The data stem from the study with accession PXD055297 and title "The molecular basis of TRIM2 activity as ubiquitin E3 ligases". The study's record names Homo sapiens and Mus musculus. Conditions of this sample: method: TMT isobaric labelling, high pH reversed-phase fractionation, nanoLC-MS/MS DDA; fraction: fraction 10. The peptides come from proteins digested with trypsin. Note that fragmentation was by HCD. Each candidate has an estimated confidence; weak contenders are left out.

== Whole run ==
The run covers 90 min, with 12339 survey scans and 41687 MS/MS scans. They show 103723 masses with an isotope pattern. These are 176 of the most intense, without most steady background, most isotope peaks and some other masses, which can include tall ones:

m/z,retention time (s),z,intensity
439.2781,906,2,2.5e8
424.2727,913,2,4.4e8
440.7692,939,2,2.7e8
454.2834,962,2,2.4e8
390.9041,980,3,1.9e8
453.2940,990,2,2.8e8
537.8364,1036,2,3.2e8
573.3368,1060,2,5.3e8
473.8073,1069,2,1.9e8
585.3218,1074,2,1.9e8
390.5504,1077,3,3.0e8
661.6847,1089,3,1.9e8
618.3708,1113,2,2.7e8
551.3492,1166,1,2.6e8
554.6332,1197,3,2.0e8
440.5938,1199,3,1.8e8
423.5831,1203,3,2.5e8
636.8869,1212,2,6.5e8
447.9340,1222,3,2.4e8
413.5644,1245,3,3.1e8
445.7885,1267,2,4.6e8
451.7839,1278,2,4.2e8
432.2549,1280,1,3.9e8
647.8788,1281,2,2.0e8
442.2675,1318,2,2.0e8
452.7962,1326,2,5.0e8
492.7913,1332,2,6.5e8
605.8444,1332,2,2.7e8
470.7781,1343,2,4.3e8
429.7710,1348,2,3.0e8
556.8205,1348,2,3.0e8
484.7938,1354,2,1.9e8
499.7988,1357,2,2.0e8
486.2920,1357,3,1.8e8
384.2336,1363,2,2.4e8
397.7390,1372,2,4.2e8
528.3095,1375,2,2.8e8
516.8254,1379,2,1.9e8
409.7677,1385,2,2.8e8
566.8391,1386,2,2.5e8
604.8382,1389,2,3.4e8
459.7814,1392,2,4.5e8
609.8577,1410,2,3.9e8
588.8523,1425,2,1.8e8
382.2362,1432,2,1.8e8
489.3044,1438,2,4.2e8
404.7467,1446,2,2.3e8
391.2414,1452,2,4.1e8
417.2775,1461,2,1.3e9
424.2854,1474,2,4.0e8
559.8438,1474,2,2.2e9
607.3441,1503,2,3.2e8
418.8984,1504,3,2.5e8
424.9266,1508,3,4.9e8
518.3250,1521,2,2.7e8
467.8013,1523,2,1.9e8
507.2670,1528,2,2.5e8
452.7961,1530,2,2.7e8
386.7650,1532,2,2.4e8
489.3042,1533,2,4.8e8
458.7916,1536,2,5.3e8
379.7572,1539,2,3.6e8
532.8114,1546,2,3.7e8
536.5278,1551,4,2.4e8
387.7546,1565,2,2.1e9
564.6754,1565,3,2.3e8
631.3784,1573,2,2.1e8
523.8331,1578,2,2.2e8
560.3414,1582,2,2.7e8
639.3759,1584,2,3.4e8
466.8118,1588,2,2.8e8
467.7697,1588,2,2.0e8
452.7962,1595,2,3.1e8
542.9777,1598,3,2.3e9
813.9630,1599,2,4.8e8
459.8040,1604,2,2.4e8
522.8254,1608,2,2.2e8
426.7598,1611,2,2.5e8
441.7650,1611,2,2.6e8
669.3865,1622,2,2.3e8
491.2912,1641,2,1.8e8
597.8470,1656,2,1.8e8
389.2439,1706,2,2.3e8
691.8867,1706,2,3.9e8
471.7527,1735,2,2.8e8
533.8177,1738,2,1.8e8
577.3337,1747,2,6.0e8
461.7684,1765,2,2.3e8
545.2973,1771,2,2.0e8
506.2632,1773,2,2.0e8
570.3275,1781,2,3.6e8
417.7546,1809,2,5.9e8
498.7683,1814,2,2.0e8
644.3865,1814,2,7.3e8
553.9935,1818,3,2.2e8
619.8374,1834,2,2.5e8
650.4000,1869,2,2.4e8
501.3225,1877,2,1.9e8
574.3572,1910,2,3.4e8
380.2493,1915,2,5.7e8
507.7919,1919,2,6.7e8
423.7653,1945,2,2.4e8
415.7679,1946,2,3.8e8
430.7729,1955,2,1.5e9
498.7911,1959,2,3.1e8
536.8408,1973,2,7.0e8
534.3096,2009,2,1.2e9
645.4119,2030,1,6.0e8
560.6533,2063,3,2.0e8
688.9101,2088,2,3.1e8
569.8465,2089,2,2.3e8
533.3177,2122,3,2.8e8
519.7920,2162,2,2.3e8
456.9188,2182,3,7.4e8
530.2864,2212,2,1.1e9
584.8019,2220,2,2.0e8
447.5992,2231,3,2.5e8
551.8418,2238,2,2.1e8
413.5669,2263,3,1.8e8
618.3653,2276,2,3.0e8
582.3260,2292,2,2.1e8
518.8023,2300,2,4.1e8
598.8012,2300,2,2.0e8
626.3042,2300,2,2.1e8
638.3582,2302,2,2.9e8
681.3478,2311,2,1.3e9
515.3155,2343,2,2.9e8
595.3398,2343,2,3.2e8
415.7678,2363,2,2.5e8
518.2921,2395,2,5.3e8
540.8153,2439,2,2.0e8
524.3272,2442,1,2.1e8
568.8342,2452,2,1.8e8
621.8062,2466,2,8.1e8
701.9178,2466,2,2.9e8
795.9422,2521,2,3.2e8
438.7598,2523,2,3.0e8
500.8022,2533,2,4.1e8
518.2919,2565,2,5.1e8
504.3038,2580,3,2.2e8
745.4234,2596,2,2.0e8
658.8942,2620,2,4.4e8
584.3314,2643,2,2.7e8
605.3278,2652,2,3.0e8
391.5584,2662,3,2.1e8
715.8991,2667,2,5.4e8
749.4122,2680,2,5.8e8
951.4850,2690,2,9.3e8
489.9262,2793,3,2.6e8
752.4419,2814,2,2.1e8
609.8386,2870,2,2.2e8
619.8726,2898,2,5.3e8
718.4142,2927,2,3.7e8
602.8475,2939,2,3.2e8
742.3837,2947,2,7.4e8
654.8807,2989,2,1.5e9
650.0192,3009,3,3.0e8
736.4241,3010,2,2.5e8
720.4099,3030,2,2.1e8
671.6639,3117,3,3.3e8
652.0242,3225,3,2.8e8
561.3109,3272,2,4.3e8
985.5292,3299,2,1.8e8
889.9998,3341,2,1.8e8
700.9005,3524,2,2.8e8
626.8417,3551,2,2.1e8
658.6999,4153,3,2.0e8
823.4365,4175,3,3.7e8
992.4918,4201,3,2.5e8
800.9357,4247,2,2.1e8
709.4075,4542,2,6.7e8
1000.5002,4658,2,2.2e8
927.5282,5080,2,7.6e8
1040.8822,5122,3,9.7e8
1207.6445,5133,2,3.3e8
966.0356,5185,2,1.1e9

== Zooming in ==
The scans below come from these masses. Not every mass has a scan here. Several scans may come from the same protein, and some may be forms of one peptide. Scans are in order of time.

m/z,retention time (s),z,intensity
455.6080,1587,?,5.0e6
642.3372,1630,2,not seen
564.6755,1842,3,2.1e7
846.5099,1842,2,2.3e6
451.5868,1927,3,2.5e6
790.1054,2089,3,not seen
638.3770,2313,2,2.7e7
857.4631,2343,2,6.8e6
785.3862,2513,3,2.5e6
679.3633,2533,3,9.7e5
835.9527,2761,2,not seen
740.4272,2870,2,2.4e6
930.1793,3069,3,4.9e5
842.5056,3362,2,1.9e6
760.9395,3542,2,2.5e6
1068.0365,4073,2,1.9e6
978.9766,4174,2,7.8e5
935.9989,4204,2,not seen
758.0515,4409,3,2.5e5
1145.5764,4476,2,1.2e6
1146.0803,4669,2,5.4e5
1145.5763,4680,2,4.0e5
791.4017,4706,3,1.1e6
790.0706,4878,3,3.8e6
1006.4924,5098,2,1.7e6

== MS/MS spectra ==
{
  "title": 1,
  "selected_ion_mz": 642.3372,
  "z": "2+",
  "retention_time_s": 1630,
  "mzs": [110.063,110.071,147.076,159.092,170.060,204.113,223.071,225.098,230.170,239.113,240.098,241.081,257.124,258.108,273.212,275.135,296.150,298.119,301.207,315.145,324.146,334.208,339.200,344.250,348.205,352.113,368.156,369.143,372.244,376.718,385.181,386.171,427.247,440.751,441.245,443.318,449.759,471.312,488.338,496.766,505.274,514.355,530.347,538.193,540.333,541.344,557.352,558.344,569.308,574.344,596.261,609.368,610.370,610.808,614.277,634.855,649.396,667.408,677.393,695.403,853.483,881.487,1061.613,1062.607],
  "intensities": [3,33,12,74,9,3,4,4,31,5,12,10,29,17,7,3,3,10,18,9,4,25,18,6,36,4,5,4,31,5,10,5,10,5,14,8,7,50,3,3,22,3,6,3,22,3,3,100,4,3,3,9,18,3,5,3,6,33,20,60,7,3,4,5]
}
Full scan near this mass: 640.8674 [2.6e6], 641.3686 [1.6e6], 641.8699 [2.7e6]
Explained peaks:
ion	m/z
b4	558.344
imm W	159.092
b5	695.403
b3	471.312
b5^2	348.205
a5	667.408
imm H	110.071
tag ion	230.170
b2	372.244
y2-H2O	257.124
b4-H2O	540.333
b7^2	505.274
b5-H2O	677.393
b5-H2O^2	339.200
b1	301.207
y2-NH3	258.108
b6^2	441.245
y1	147.076
y3-H2O	385.181
int. WQ	315.145
a3	443.318
a1	273.212
a6	853.483
a4	530.347
a2	344.250
y3-NH3	386.171
int. HW	324.146
b8^2	569.308
int. SH	225.098
y2	275.135
b6	881.487
int. HW-CO	296.150
b7-NH3^2	496.766
Top candidate: [TMT6plex]-AAVSHWQQQ
ID confidence: 0.99
Protein: Catenin beta-1 (Ctnnb1, Q02248)

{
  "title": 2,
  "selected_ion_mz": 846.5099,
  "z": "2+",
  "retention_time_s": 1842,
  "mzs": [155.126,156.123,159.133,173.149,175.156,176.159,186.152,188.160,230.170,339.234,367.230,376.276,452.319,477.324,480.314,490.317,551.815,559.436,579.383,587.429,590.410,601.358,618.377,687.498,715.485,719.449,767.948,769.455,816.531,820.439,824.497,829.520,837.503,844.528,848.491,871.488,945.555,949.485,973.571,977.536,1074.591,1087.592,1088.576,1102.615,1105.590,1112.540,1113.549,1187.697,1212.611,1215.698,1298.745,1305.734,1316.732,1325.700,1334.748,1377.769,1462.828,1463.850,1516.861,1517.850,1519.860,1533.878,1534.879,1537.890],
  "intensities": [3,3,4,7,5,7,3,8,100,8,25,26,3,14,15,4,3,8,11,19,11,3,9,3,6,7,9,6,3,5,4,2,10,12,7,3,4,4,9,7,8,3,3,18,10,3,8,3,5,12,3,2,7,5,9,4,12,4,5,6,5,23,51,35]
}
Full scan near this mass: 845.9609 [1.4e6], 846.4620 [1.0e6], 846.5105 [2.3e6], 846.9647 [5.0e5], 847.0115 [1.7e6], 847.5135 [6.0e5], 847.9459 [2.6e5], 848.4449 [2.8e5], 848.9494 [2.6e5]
Explained peaks:
ion	m/z
tag ion	230.170
y1	376.276
b1	587.429
b5	1102.615
y2	477.324
b6	1215.698
b3	844.528
y3	590.410
p-H2O^2	837.503
y7	1105.590
b4	973.571
a1	559.436
y6	977.536
y5	848.491
y4	719.449
b2	715.485
b5^2	551.815
a3	816.531
y7-H2O	1087.592
b7-H2O	1298.745
y7-NH3	1088.576
a6	1187.697
a2	687.498
Top candidate: [TMT6plex]-K[TMT6plex]QEEELTK[TMT6plex]
ID confidence: 0.99
Protein: UBX domain-containing protein 4 (Ubxn4, Q8VCH8)

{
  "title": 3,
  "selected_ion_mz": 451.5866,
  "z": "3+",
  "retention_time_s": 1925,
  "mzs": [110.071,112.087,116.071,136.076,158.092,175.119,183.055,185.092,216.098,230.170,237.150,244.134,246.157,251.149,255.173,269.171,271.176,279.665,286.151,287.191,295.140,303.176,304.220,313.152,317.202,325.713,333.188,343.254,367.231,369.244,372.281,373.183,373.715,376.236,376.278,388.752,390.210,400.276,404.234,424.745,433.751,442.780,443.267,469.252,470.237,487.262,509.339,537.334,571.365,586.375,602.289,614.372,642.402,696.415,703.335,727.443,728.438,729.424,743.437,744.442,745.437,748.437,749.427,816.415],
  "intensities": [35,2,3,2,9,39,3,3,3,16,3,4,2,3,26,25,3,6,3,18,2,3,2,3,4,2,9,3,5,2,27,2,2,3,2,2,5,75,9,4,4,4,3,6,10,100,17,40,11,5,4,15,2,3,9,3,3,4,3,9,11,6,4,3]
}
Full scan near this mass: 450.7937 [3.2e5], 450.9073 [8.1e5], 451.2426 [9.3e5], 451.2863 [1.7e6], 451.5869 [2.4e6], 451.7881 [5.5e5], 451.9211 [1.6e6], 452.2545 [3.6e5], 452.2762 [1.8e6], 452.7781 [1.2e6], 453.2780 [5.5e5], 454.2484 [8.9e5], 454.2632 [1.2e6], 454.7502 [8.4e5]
Explained peaks:
ion	m/z
y4	487.262
b2	400.276
b3	537.334
y1	175.119
imm H	110.071
a2	372.281
b3^2	269.171
b1	287.191
a3	509.339
tag ion	230.170
y4-NH3	470.237
y1-NH3	158.092
y6	703.335
y4-H2O	469.252
y3	390.210
b5-H2O^2	367.231
b6^2	433.751
b6-H2O^2	424.745
y5	602.289
y4^2	244.134
int. LH	251.149
y2-NH3	286.151
b5^2	376.236
y7	816.415
int. SQ	216.098
y2	303.176
int. PSQ	313.152
int. PS	185.092
y3-NH3	373.183
imm R-NH3	112.087
int. PSQ-H2O	295.140
b4^2	325.713
Top candidate: [TMT6plex]-GLHLTDPSQR
ID confidence: 0.99
Protein: Catenin beta-1 (Ctnnb1, Q02248)

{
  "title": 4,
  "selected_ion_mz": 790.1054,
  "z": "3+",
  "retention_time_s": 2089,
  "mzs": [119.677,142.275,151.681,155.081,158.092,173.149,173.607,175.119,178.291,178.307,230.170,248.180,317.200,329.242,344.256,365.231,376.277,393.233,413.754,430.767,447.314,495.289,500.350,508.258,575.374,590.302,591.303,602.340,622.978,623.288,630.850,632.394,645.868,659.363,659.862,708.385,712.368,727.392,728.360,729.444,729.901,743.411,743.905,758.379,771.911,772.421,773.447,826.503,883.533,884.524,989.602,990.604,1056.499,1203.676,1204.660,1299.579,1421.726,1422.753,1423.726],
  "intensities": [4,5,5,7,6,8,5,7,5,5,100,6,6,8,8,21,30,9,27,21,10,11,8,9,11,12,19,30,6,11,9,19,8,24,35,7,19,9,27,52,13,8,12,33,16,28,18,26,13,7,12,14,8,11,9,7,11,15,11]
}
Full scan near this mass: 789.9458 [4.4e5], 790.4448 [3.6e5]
Explained peaks:
ion	m/z
tag ion	230.170
y6	729.444
b9^2 M+1	659.862
b7^2	602.340
y1	376.277
y7^2	413.754
y7	826.503
b9^2	659.363
b4^2	430.767
y6^2	365.231
y5	632.394
b12^2	771.911
y8	883.533
y4	575.374
b5^2	495.289
b7	1203.676
y2	447.314
b8^2	630.850
b11^2	743.411
b1	317.200
Top candidate: [TMT6plex]-SAK[TMT6plex]DEVDGGPAGPPGGAAK[TMT6plex]
ID confidence: 0.99
Protein: Cell cycle control protein 50A (Tmem30a, Q8VEK0)

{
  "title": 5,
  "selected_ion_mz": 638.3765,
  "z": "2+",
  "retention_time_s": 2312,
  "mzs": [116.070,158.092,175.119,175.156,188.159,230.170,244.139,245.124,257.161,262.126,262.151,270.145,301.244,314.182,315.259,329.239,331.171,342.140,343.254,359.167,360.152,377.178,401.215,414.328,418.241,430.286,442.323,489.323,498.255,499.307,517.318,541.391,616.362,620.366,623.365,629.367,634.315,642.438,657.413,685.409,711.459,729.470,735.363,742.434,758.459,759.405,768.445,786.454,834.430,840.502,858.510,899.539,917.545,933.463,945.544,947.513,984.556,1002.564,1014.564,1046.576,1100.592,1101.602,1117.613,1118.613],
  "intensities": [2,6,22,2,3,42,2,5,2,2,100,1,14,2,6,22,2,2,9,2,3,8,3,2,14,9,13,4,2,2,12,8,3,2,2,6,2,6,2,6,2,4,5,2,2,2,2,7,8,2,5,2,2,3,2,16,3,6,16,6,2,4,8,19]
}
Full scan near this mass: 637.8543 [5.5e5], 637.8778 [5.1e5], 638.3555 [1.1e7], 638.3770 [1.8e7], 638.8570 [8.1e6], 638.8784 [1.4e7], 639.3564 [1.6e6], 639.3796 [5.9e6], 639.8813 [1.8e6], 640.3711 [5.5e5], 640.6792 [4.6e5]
Explained peaks:
ion	m/z
tag ion	230.170
y1	175.119
b1	329.239
y9	947.513
y4	418.241
a1	301.244
b2	442.323
b3	541.391
y8	834.430
y1-NH3	158.092
b4	642.438
b8	1002.564
p-H2O^2	629.367
y7	735.363
b6	858.510
b5	729.470
y4-NH3	401.215
b8-H2O	984.556
b5-H2O	711.459
y6	634.315
y2-NH3	257.161
b7	945.544
a2	414.328
a7	917.545
y3-NH3	314.182
b6-H2O	840.502
Top candidate: [TMT6plex]-VIVTSESGVR
ID confidence: 0.99
Protein: Tubulin--tyrosine ligase-like protein 12 (Ttll12, Q3UDE2)

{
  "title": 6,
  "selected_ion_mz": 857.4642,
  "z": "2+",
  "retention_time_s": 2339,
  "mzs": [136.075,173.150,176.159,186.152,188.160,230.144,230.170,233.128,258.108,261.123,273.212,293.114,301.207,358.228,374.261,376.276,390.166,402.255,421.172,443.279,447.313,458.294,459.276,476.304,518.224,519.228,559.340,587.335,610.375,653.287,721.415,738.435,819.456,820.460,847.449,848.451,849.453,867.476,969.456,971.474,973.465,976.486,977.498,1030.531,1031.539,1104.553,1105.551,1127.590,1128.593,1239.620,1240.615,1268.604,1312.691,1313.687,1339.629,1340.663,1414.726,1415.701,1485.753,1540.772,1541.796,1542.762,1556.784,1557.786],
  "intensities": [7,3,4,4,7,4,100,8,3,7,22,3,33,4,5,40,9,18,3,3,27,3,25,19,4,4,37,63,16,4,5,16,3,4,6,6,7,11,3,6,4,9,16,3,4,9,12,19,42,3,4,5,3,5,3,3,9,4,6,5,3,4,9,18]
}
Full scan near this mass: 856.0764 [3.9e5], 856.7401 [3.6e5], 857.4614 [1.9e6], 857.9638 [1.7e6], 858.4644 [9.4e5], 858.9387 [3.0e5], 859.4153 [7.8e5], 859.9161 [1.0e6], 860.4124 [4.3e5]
Explained peaks:
ion	m/z
tag ion	230.170
b4	587.335
y1	376.276
a4	559.340
b1	301.207
y2	447.313
b3	459.276
a1	273.212
y7	1127.590
b2	402.255
y3	610.375
y4	738.435
b8 M+1	1105.551
y5	867.476
int. PYE	390.166
b8	1104.553
b7	976.486
int. PY-CO	233.128
imm Y	136.075
int. PY	261.123
p-H2O^2	848.451
b6	847.449
a2	374.261
y4-NH3	721.415
int. QPYE	518.224
y6 M+1	1031.539
int. YE	293.114
y6	1030.531
int. YEQ	421.172
int. EQ	258.108
a6	819.456
Top candidate: [TMT6plex]-ATGQPYEQYAK[TMT6plex]
ID confidence: 0.99
Protein: Cyclin-G-associated kinase (Gak, Q99KY4) (or a close relative)

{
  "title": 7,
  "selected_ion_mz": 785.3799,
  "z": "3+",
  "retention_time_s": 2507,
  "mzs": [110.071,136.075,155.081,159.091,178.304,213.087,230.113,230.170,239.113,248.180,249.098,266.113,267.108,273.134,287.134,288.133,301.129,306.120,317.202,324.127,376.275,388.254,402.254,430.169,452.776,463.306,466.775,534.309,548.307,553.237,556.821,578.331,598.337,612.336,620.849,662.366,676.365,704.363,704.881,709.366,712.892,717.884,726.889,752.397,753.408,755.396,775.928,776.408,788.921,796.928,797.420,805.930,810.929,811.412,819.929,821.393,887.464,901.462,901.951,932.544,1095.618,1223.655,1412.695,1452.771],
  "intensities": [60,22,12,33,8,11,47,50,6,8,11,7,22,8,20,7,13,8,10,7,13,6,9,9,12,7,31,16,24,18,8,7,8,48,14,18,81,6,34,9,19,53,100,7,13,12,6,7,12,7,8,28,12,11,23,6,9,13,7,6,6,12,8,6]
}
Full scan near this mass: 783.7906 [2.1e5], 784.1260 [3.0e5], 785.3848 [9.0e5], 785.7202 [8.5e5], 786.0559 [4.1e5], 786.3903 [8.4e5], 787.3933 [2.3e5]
Explained peaks:
ion	m/z
b8^2	726.889
b7^2	676.365
imm H	110.071
b8-H2O^2	717.884
tag ion	230.170
b6^2	612.336
y2	230.113
imm W	159.091
b4^2	466.775
b5^2	548.307
b9^2	819.929
imm Y	136.075
int. HE	267.108
y3	287.134
y5	553.237
b10^2	901.462
int. YH	301.129
int. GP	155.081
b9-H2O^2	810.929
b6	1223.655
y2-NH3	213.087
int. HE-H2O	249.098
b9-NH3^2	811.412
b1	317.202
b3^2	402.254
int. YHE	430.169
int. HEG-H2O	306.120
int. YH-CO	273.134
int. HEG	324.127
int. TW	288.133
b8	1452.771
int. HE-CO	239.113
b4	932.544
Top candidate: [TMT6plex]-SK[TMT6plex]EEYQQTWYHEGPN
ID confidence: 0.90
Protein: U4/U6 small nuclear ribonucleoprotein Prp4 (Prpf4, Q9DAW6)

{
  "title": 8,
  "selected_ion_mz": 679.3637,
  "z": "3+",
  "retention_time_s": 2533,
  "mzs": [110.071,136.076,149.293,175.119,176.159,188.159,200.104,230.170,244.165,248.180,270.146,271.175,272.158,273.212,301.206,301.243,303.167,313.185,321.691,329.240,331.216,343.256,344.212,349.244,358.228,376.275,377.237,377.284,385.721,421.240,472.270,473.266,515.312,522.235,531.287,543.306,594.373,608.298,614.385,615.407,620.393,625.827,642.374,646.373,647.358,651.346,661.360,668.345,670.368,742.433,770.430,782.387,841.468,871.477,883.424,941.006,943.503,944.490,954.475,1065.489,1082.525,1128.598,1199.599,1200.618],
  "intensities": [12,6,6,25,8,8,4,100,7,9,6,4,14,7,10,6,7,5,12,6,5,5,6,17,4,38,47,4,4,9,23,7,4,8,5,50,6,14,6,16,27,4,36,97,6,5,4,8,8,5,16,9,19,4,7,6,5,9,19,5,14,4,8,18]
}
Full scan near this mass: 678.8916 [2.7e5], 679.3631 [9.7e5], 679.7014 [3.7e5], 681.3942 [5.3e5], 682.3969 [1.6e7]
Explained peaks:
ion	m/z
tag ion	230.170
b3	543.306
b4	642.374
y1	175.119
b2	472.270
b6	841.468
y8	954.475
b5	770.430
y9	1082.525
imm H	110.071
y6	782.387
y5	668.345
y7	883.424
b1	344.212
y4	531.287
a5	742.433
int. QAL	313.185
a3	515.312
Top candidate: [TMT6plex]-NQAVQALQATNHNLER
ID confidence: 0.99
Protein: Ubiquitin carboxyl-terminal hydrolase 13 (Usp13, Q5BKP2)

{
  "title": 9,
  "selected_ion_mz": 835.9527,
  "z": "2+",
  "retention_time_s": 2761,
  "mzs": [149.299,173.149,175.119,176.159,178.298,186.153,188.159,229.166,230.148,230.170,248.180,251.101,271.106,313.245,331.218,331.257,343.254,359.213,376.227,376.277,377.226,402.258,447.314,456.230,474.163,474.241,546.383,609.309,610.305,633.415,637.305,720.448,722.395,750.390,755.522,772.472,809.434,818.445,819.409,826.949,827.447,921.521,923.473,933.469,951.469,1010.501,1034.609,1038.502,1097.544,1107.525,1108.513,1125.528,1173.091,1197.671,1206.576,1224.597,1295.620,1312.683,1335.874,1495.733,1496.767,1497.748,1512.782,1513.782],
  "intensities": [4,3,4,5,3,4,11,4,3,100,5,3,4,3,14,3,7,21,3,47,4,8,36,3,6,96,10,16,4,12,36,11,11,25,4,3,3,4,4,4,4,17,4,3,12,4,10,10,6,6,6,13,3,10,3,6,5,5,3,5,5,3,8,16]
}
Explained peaks:
ion	m/z
tag ion	230.170
b2	474.241
y1	376.277
y2	447.314
b3	637.305
b4	750.390
b1	359.213
y7	921.521
a3	609.309
a1	331.218
b8	1125.528
b6	951.469
y4	633.415
a4	722.395
y5	720.448
b7	1038.502
y8	1034.609
y3	546.383
y9	1197.671
b8-NH3	1108.513
b8-H2O	1107.525
b9	1224.597
p-NH3^2	827.447
a6	923.473
a7	1010.501
p-H2O^2	826.949
b5-H2O	819.409
b2-H2O	456.230
Top candidate: [TMT6plex]-EDYLSNSSVAK[TMT6plex]
ID confidence: 0.99
Protein: LIM/homeobox protein Lhx1 (Lhx1, P63006)

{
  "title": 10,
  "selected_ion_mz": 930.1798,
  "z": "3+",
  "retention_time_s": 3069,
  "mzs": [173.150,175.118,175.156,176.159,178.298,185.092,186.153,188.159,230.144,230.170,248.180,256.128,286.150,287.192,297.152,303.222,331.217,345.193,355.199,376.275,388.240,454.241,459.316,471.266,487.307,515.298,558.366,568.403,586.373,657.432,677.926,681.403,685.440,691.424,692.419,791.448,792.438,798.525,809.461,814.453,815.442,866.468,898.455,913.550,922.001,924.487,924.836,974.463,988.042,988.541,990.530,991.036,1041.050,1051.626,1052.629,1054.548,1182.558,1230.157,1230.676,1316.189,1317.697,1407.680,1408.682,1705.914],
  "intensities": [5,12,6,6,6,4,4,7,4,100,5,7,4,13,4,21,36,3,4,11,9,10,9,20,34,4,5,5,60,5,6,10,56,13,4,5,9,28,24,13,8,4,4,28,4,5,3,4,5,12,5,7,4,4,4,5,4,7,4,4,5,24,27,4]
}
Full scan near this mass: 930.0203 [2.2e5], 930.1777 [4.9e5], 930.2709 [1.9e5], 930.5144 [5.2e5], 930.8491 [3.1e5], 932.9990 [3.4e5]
Explained peaks:
ion	m/z
tag ion	230.170
b1	331.217
a3	487.307
y12 M+1	1408.682
y12	1407.680
y7	809.461
a1	303.222
y4	471.266
b6	814.453
b9^2	691.424
y1	175.118
y15^2 M+1	988.541
y4-NH3	454.241
y6	681.403
y7-NH3	792.438
int. PSA	256.128
b14^2 M+1	991.036
y15^2	988.042
y8	924.487
int. PLK[TMT6plex]	568.403
b14^2	990.530
int. PSAV	355.199
y2-NH3	286.150
int. PAQ	297.152
b3	515.298
Top candidate: [TMT6plex]-TPSAVEPLK[TMT6plex]PQEEDQPIPAQR
ID confidence: 0.99
Protein: Serine/threonine-protein kinase Nek4 (Nek4, Q9Z1J2)

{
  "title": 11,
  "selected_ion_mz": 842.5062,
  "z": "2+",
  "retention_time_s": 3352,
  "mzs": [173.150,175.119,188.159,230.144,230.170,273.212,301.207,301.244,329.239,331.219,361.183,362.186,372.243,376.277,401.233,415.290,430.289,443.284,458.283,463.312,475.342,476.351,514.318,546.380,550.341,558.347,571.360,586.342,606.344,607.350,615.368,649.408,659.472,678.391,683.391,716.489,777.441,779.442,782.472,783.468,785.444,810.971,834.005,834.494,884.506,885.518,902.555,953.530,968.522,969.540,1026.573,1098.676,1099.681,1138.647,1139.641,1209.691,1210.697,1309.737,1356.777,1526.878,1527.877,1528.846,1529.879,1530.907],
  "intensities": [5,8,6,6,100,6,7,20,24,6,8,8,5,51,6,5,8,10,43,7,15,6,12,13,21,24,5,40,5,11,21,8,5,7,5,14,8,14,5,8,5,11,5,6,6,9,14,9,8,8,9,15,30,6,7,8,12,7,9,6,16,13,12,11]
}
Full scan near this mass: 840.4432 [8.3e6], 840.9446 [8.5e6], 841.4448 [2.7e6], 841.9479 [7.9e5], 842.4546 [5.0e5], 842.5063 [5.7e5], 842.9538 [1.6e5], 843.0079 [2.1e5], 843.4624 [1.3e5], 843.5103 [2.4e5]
Explained peaks:
ion	m/z
tag ion	230.170
y1	376.277
b2	458.283
b3	586.342
b1	329.239
a3	558.347
a1	301.244
y9	1098.676
y2	475.342
y5	716.489
y7	902.555
y3	546.380
y7-NH3	885.518
a2	430.289
b7	968.522
b10	1209.691
b9 M+1	1139.641
y11^2	678.391
b9	1138.647
b5	782.472
b4	683.391
y4	659.472
p-NH3^2	834.005
Top candidate: [TMT6plex]-VEQPVGEGLAVK[TMT6plex]
ID confidence: 0.99
Protein: Lysine-rich nucleolar protein 1 (Knop1, Q9Z2Q2)

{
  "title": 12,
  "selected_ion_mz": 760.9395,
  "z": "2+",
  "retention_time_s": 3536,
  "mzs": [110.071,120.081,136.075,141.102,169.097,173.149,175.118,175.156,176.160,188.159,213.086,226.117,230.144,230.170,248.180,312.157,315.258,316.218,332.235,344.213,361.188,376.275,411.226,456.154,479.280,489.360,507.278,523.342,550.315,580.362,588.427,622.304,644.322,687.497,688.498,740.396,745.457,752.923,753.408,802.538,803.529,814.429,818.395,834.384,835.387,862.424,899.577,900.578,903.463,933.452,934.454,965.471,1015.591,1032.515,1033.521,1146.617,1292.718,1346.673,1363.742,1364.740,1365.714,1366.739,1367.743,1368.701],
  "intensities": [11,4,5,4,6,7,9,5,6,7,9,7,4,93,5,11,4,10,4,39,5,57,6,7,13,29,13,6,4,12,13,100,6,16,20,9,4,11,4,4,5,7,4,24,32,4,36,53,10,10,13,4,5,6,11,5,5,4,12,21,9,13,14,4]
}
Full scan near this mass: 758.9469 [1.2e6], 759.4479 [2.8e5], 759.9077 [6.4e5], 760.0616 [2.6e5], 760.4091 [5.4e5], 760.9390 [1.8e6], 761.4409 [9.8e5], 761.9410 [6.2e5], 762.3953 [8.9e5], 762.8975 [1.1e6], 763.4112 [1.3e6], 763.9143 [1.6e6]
Explained peaks:
ion	m/z
b3	622.304
tag ion	230.170
y1	376.275
b1	344.213
y6	899.577
y2	489.360
b5	834.384
y4	687.497
y3	588.427
b2	507.278
a2	479.280
int. PDV	312.157
a1	316.218
b6	933.452
int. DP	213.086
int. PDVV	411.226
b7	1032.515
imm Y	136.075
Top candidate: [TMT6plex]-NYDPDVVLK[TMT6plex]
ID confidence: 0.99
Protein: Tubulin--tyrosine ligase-like protein 12 (Ttll12, Q3UDE2)

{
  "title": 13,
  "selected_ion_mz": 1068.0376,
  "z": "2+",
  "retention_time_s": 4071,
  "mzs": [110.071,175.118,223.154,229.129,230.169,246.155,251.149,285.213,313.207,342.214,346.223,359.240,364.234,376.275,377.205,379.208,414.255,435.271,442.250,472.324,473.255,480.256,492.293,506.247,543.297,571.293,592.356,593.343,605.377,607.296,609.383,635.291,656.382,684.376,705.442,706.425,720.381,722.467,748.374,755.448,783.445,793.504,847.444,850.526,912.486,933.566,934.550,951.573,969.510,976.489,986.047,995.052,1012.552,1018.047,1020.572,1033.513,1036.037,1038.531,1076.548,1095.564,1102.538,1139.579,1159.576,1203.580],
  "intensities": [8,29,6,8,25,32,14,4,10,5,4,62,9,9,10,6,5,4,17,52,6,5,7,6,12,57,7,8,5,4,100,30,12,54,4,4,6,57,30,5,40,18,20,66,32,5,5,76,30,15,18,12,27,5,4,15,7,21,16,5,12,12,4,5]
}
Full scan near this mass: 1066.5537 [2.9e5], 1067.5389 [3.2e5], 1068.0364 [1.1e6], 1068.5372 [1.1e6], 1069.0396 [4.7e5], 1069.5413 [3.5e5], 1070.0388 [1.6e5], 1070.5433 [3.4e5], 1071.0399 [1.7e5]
Explained peaks:
ion	m/z
y5	609.383
y9	951.573
y8	850.526
y3	359.240
y6	722.467
y11-H2O^2	571.293
b4-CH4SO	684.376
y4	472.324
b5-CH4SO	783.445
b6-CH4SO	912.486
y2	246.155
b3	635.291
b7-CH4SO	969.510
b4	748.374
y1	175.118
tag ion	230.169
b5	847.444
y7	793.504
b2-CH4SO	442.250
b6	976.489
b7	1033.513
int. LH	251.149
b1	377.205
int. LHI	364.234
imm H	110.071
y2-NH3	229.129
y5-NH3	592.356
p-CH4SO^2	1036.037
b2	506.247
int. GALH	379.208
a4	720.381
int. LH-CO	223.154
y3-NH3	342.214
y9-NH3	934.550
y9-H2O	933.566
int. ALHI	435.271
a3	607.296
y6-NH3	705.442
Top candidate: [TMT6plex]-M[Oxidation]EEIVEGC[Trioxidation]TGALHILAR
ID confidence: 0.90
Protein: Catenin beta-1 (Ctnnb1, Q02248) (or a close relative)

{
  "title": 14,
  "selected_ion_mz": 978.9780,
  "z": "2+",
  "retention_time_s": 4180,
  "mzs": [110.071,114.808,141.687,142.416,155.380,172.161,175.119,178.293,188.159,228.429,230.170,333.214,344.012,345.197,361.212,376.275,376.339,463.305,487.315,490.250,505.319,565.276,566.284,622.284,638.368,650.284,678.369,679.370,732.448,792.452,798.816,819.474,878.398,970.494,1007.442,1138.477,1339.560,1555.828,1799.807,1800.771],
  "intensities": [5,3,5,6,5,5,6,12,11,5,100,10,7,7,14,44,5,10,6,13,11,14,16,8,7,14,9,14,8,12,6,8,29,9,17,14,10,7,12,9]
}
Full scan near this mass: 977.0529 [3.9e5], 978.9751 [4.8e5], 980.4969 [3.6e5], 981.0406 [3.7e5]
Explained peaks:
ion	m/z
tag ion	230.170
y1	376.275
b5	878.398
b6	1007.442
b3	650.284
b1	361.212
b7	1138.477
b2	490.250
y2	505.319
b9	1339.560
a1	333.214
a3	622.284
y5	819.474
y4	732.448
y2-H2O	487.315
Top candidate: [TMT6plex]-MEC[Carbamidomethyl]LDEMSNLEK[TMT6plex]
ID confidence: 0.99
Protein: Breast cancer metastasis-suppressor 1-like protein (Brms1l, Q3U1T3)

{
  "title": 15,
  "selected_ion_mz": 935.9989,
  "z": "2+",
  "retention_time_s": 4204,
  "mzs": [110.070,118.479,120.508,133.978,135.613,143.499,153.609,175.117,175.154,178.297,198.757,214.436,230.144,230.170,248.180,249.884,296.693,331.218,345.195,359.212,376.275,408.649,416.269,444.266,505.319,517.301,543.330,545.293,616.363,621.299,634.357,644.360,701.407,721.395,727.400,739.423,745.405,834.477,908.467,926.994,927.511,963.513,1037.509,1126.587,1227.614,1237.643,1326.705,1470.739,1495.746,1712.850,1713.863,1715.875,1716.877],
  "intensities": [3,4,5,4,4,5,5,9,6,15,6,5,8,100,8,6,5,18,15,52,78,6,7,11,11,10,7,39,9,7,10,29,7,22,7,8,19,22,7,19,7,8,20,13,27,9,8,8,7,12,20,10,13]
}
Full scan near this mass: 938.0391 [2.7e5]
Explained peaks:
ion	m/z
tag ion	230.170
y1	376.275
b1	359.212
b2	545.293
b3	644.360
y8	1227.614
y5	834.477
y4	721.395
b6	1037.509
b4	745.405
p-H2O^2	926.994
a1	331.218
y7	1126.587
y2	505.319
y3	634.357
a2	517.301
a3	616.363
b8	1237.643
y9	1326.705
y6	963.513
b4-H2O	727.400
b5	908.467
y10-NH3	1495.746
Top candidate: [TMT6plex]-EWVTYEISEEK[TMT6plex]
ID confidence: 0.99
Protein: Thiosulfate sulfurtransferase/rhodanese-like domain-containing protein 3 (Tstd3, Q9D0B5)

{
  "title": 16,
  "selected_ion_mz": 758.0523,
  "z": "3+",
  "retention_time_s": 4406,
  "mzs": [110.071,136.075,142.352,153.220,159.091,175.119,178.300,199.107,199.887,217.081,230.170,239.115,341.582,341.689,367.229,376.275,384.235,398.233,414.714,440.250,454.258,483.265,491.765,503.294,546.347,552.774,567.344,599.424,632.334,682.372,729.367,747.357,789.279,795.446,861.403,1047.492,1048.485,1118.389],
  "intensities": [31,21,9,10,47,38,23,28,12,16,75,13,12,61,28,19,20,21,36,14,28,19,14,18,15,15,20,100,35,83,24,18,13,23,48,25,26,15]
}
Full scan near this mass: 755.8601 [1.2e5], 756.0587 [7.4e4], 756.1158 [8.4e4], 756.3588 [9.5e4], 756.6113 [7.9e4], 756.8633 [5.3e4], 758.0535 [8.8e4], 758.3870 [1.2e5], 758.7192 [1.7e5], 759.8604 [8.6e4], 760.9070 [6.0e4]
Explained peaks:
ion	m/z
b4	682.372
tag ion	230.170
b4^2	341.689
y7	861.403
imm W	159.091
y1	175.119
y5	632.334
imm H	110.071
b1	367.229
b2	454.258
y8	1047.492
b5	795.446
b5^2	398.233
b3	567.344
b7-H2O^2	483.265
y6	747.357
y4	503.294
int. SE	217.081
Top candidate: [TMT6plex]-HSIDITSELWNDELQSR
ID confidence: 0.99
Protein: Breast cancer metastasis-suppressor 1-like protein (Brms1l, Q3U1T3)

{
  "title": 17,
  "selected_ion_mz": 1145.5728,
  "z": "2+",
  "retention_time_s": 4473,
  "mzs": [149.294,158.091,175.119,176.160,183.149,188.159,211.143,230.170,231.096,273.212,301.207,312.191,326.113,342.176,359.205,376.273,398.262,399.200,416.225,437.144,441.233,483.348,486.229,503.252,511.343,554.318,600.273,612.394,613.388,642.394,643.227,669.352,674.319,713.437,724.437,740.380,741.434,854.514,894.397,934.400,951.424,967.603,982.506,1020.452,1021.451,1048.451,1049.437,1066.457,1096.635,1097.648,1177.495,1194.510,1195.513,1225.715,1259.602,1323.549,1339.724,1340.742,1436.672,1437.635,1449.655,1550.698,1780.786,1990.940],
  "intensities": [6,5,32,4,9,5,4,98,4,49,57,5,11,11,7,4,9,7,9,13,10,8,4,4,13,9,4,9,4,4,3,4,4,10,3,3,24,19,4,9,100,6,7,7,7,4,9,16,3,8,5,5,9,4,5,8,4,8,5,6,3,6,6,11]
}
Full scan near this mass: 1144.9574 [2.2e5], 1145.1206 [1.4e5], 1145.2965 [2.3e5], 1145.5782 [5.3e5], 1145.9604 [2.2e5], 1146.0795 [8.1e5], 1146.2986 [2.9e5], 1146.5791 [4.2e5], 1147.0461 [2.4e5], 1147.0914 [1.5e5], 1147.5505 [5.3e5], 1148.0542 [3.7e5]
Explained peaks:
ion	m/z
y10	951.424
tag ion	230.170
b1	301.207
a1	273.212
y1	175.119
b5	741.434
b6	854.514
y11	1066.457
b3	511.343
y3-NH3	342.176
int. PITE	441.233
a5	713.437
int. PITEL	554.318
b2	398.262
int. PI-CO	183.149
y10-NH3	934.400
y4	416.225
y11-NH3	1049.437
b4	612.394
a3	483.348
y13	1323.549
y4-NH3	399.200
y3	359.205
b7	967.603
y12-NH3	1177.495
y12	1194.510
int. PIT	312.191
y1-NH3	158.091
int. PI	211.143
y6-NH3	600.273
y11-H2O	1048.451
y7	674.319
y5-NH3	486.229
int. TE	231.096
y5	503.252
y9	894.397
b10	1339.724
b8	1096.635
Top candidate: [TMT6plex]-APITELLEQN[Deamidated]GGYGNSGPSR
ID confidence: 0.99
Protein: Cyclin-G-associated kinase (Gak, Q99KY4)

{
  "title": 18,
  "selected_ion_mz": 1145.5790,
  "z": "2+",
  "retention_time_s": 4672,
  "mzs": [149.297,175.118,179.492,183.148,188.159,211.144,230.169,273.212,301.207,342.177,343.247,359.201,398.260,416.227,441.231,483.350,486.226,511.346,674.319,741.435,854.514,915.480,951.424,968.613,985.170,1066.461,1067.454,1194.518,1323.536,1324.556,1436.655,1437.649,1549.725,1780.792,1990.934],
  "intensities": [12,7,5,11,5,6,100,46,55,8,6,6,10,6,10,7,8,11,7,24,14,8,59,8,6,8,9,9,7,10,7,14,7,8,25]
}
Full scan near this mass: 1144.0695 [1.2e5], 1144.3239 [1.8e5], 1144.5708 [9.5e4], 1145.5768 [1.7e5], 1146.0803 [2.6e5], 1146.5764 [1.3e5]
The same precursor as scan 17, but 3 min later. The peaks in common include that scan's y1, y3, y4, y7, y10, y11, y12 and y13.
Explained peaks:
ion	m/z
tag ion	230.169
y10	951.424
b1	301.207
a1	273.212
b5	741.435
b6	854.514
int. PI-CO	183.148
b3	511.346
int. PITE	441.231
b2	398.260
y12	1194.518
y11	1066.461
y3-NH3	342.177
y5-NH3	486.226
a3	483.350
y14	1436.655
y1	175.118
y7	674.319
y15	1549.725
y13	1323.536
int. PI	211.144
y3	359.201
y4	416.227
Top candidate: [TMT6plex]-APITELLEQN[Deamidated]GGYGNSGPSR
ID confidence: 0.99
Protein: Cyclin-G-associated kinase (Gak, Q99KY4)

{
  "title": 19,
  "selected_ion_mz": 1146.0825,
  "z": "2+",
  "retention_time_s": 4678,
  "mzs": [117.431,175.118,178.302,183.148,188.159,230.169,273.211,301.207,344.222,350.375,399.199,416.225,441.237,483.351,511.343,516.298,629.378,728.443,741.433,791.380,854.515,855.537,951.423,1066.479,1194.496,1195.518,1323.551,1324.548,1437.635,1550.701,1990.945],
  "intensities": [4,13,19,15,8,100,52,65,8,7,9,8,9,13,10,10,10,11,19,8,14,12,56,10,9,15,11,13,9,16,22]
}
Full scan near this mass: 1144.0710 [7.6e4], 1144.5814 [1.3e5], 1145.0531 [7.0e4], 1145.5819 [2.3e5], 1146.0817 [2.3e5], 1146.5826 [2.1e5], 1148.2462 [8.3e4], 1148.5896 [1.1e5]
Explained peaks:
ion	m/z
tag ion	230.169
b1	301.207
y10	951.423
a1	273.211
b5	741.433
b6	854.515
a3	483.351
y13 M+1	1324.548
y1	175.118
y13	1323.551
b3	511.343
y4-NH3	399.199
y4	416.225
Top candidate: [TMT6plex]-APITELLEQN[Deamidated]GGYGNSGPSR via the M+1 peak
ID confidence: 0.85
Protein: Cyclin-G-associated kinase (Gak, Q99KY4)

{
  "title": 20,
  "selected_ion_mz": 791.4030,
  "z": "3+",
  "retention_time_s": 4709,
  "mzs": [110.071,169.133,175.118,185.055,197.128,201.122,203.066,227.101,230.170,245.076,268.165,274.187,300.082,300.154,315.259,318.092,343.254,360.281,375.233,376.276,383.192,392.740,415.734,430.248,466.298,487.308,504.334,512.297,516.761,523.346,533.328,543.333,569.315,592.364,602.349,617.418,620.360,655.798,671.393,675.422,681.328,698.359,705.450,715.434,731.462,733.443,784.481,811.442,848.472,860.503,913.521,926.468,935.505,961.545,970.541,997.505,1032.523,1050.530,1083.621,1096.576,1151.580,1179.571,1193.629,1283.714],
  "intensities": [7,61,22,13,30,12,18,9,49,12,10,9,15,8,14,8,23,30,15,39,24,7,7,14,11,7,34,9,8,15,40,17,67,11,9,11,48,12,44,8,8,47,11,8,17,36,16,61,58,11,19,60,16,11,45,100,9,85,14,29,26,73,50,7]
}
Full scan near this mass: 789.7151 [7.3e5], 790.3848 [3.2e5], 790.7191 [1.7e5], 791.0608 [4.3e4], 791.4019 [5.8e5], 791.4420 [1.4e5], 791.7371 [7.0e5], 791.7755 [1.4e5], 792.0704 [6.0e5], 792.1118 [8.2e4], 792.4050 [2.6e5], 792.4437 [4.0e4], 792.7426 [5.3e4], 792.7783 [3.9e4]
Explained peaks:
ion	m/z
y9	997.505
b7	1050.530
b8	1179.571
y5	569.315
int. PV-CO	169.133
y7	811.442
y8	926.468
b5	848.472
y11	1193.629
tag ion	230.170
b3	620.360
y6	698.359
b2	533.328
b4	733.443
int. PV	197.128
y10	1096.576
a8	1151.580
int. PVAD	383.192
b1	343.254
y1	175.118
int. DS	203.066
b6	935.505
y3	375.233
int. DSD-H2O	300.082
a1	315.259
int. DS-H2O	185.055
int. DE	245.076
int. SL	201.122
a4	705.450
a3	592.364
int. PVA	268.165
y4	512.297
b3-H2O	602.349
y2	274.187
int. EP	227.101
b7-H2O	1032.523
y6-NH3	681.328
int. DSD	318.092
int. ADI	300.154
b4-H2O	715.434
imm H	110.071
Top candidate: [TMT6plex]-LW[Trp->Kynurenin]SLDSDEPVADIEGHTVR
ID confidence: 0.90
Protein: U4/U6 small nuclear ribonucleoprotein Prp4 (Prpf4, Q9DAW6)

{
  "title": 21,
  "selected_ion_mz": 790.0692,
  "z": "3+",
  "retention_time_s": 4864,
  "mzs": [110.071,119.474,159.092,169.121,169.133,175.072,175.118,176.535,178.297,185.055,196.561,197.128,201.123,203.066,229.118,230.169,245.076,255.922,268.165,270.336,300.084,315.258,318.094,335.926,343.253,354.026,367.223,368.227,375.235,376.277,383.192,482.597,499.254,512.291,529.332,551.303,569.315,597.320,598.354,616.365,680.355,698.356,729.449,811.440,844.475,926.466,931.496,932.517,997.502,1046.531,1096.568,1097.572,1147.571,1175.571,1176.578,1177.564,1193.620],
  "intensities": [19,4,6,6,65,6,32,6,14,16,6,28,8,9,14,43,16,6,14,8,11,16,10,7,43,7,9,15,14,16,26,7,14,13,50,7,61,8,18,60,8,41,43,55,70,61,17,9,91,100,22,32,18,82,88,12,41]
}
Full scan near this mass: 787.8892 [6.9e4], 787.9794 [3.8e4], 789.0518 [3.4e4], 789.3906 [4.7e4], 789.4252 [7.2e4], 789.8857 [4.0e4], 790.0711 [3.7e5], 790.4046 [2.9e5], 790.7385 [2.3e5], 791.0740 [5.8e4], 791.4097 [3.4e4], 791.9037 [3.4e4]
Against scan 20, the neutral mass is about 4.00 Da lighter. Shared peaks include scan 20's y4, y5, y6, y7, y8, y9, y10 and y11. Moved by the same mass: that scan's b2 to 529.332, b3 to 616.365, b4 to 729.449, b5 to 844.475, b6 to 931.496.
Explained peaks:
ion	m/z
b7	1046.531
y9	997.502
b8 M+1	1176.578
b8	1175.571
b5	844.475
int. PV-CO	169.133
y8	926.466
y5	569.315
b3	616.365
y7	811.440
b2	529.332
tag ion	230.169
b1	343.253
b4	729.449
y6	698.356
y11	1193.620
y1	175.118
int. PV	197.128
int. PVAD	383.192
y10	1096.568
imm H	110.071
b3-H2O	598.354
b6	931.496
int. DS-H2O	185.055
int. DE	245.076
a1	315.258
y9^2	499.254
int. LD	229.118
int. PVA	268.165
y3	375.235
y4	512.291
int. DSD-H2O	300.084
int. DSD	318.094
int. DS	203.066
int. SL	201.123
y11^2	597.320
y5-H2O	551.303
imm W	159.092
int. DS-CO	175.072
Top candidate: [TMT6plex]-LWSLDSDEPVADIEGHTVR
ID confidence: 0.99
Protein: U4/U6 small nuclear ribonucleoprotein Prp4 (Prpf4, Q9DAW6)

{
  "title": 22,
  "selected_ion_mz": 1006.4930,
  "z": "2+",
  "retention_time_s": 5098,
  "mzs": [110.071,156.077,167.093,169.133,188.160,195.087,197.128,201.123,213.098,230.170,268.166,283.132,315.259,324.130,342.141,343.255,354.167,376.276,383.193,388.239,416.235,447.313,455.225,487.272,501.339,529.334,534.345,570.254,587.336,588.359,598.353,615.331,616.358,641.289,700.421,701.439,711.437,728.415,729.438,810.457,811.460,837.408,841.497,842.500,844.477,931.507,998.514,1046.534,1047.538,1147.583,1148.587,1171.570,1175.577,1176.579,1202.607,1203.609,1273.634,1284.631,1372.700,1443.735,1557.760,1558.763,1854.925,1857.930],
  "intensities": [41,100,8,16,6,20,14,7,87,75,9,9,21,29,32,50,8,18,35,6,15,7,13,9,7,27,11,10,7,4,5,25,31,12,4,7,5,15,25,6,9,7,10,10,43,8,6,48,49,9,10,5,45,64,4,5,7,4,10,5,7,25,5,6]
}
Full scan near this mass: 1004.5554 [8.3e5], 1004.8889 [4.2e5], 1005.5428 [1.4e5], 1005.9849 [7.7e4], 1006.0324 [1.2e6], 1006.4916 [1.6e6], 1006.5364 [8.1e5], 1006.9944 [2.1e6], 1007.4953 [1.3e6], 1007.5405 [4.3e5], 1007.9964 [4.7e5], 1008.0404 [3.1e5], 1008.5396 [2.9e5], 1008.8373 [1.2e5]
Relative to scan 21, the neutral mass is about 356.21 Da lighter. Shared peaks include scan 21's b1, b2, b5, b6, b7 and b8. Shifted by that mass: scan 21's y4 to 156.077 (y1 here), y5 to 213.098 (y2 here), y6 to 342.141 (y3 here), y7 to 455.225 (y4 here), y8 to 570.254 (y5 here).
Explained peaks:
ion	m/z
y1	156.077
y2	213.098
tag ion	230.170
b8 M+1	1176.579
b1	343.255
b7 M+1	1047.538
b7	1046.534
b8	1175.577
b5	844.477
imm H	110.071
int. PVAD	383.193
y3	342.141
y3-H2O	324.130
b2	529.334
a1	315.259
y2-H2O	195.087
int. PV-CO	169.133
int. PV	197.128
y4	455.225
y6	641.289
y5	570.254
a8 M+1	1148.587
int. PVA	268.166
a8	1147.583
b6	931.507
y8	837.408
b12	1557.760
a2	501.339
int. SL	201.123
b4-H2O	711.437
b3-H2O	598.353
Top candidate: [TMT6plex]-LWSLDSDEPVADIEGH
ID confidence: 0.99
Protein: U4/U6 small nuclear ribonucleoprotein Prp4 (Prpf4, Q9DAW6)

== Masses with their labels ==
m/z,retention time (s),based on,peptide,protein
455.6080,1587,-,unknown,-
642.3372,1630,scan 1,[TMT6plex]-AAVSHWQQQ,Ctnnb1
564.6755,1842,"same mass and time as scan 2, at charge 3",[TMT6plex]-K[TMT6plex]QEEELTK[TMT6plex],Ubxn4
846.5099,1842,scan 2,[TMT6plex]-K[TMT6plex]QEEELTK[TMT6plex],Ubxn4
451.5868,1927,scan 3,[TMT6plex]-GLHLTDPSQR,Ctnnb1
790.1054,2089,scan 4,[TMT6plex]-SAK[TMT6plex]DEVDGGPAGPPGGAAK[TMT6plex],Tmem30a
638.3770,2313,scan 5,[TMT6plex]-VIVTSESGVR,Ttll12
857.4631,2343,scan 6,[TMT6plex]-ATGQPYEQYAK[TMT6plex],Gak (or a close relative)
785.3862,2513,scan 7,[TMT6plex]-SK[TMT6plex]EEYQQTWYHEGPN,Prpf4
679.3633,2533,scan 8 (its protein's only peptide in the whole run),[TMT6plex]-NQAVQALQATNHNLER,Usp13 (rests on one peptide)
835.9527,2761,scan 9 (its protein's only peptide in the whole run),[TMT6plex]-EDYLSNSSVAK[TMT6plex],Lhx1 (rests on one peptide)
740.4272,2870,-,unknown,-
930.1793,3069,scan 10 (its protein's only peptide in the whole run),[TMT6plex]-TPSAVEPLK[TMT6plex]PQEEDQPIPAQR,Nek4 (rests on one peptide)
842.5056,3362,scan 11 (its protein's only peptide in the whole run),[TMT6plex]-VEQPVGEGLAVK[TMT6plex],Knop1 (rests on one peptide)
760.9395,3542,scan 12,[TMT6plex]-NYDPDVVLK[TMT6plex],Ttll12
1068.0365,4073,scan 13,[TMT6plex]-M[Oxidation]EEIVEGC[Trioxidation]TGALHILAR,Ctnnb1 (or a close relative)
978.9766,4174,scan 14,[TMT6plex]-MEC[Carbamidomethyl]LDEMSNLEK[TMT6plex],Brms1l
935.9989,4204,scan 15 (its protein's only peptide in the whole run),[TMT6plex]-EWVTYEISEEK[TMT6plex],Tstd3 (rests on one peptide)
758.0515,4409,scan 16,[TMT6plex]-HSIDITSELWNDELQSR,Brms1l
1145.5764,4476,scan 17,[TMT6plex]-APITELLEQN[Deamidated]GGYGNSGPSR,Gak
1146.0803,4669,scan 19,[TMT6plex]-APITELLEQN[Deamidated]GGYGNSGPSR via the M+1 peak,Gak
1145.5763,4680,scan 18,[TMT6plex]-APITELLEQN[Deamidated]GGYGNSGPSR,Gak
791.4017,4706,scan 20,[TMT6plex]-LW[Trp->Kynurenin]SLDSDEPVADIEGHTVR,Prpf4
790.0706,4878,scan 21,[TMT6plex]-LWSLDSDEPVADIEGHTVR,Prpf4
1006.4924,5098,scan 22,[TMT6plex]-LWSLDSDEPVADIEGH,Prpf4

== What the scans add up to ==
- Scans 1, 3 and 13: 3 peptides of Catenin beta-1 (Ctnnb1, Q02248). These scans cover residues 20-28, 367-376 and 566-582 of its 781 residues. 1 of the peptides could also come from a close relative.
- Scans 5 and 12: 2 peptides of Tubulin--tyrosine ligase-like protein 12 (Ttll12, Q3UDE2). These scans cover residues 96-105 and 511-519 of its 639 residues.
- Scans 6, 17, 18 and 19: 2 peptides of Cyclin-G-associated kinase (Gak, Q99KY4). These scans cover residues 326-345 and 1273-1283 of its 1305 residues. 1 of the peptides could also come from a close relative.
- Scans 7, 20, 21 and 22: 3 peptides of U4/U6 small nuclear ribonucleoprotein Prp4 (Prpf4, Q9DAW6). These scans cover residues 157-171 and 306-324 of its 521 residues.
- Scans 14 and 16: 2 peptides of Breast cancer metastasis-suppressor 1-like protein (Brms1l, Q3U1T3). These scans cover residues 59-70 and 173-189 of its 323 residues.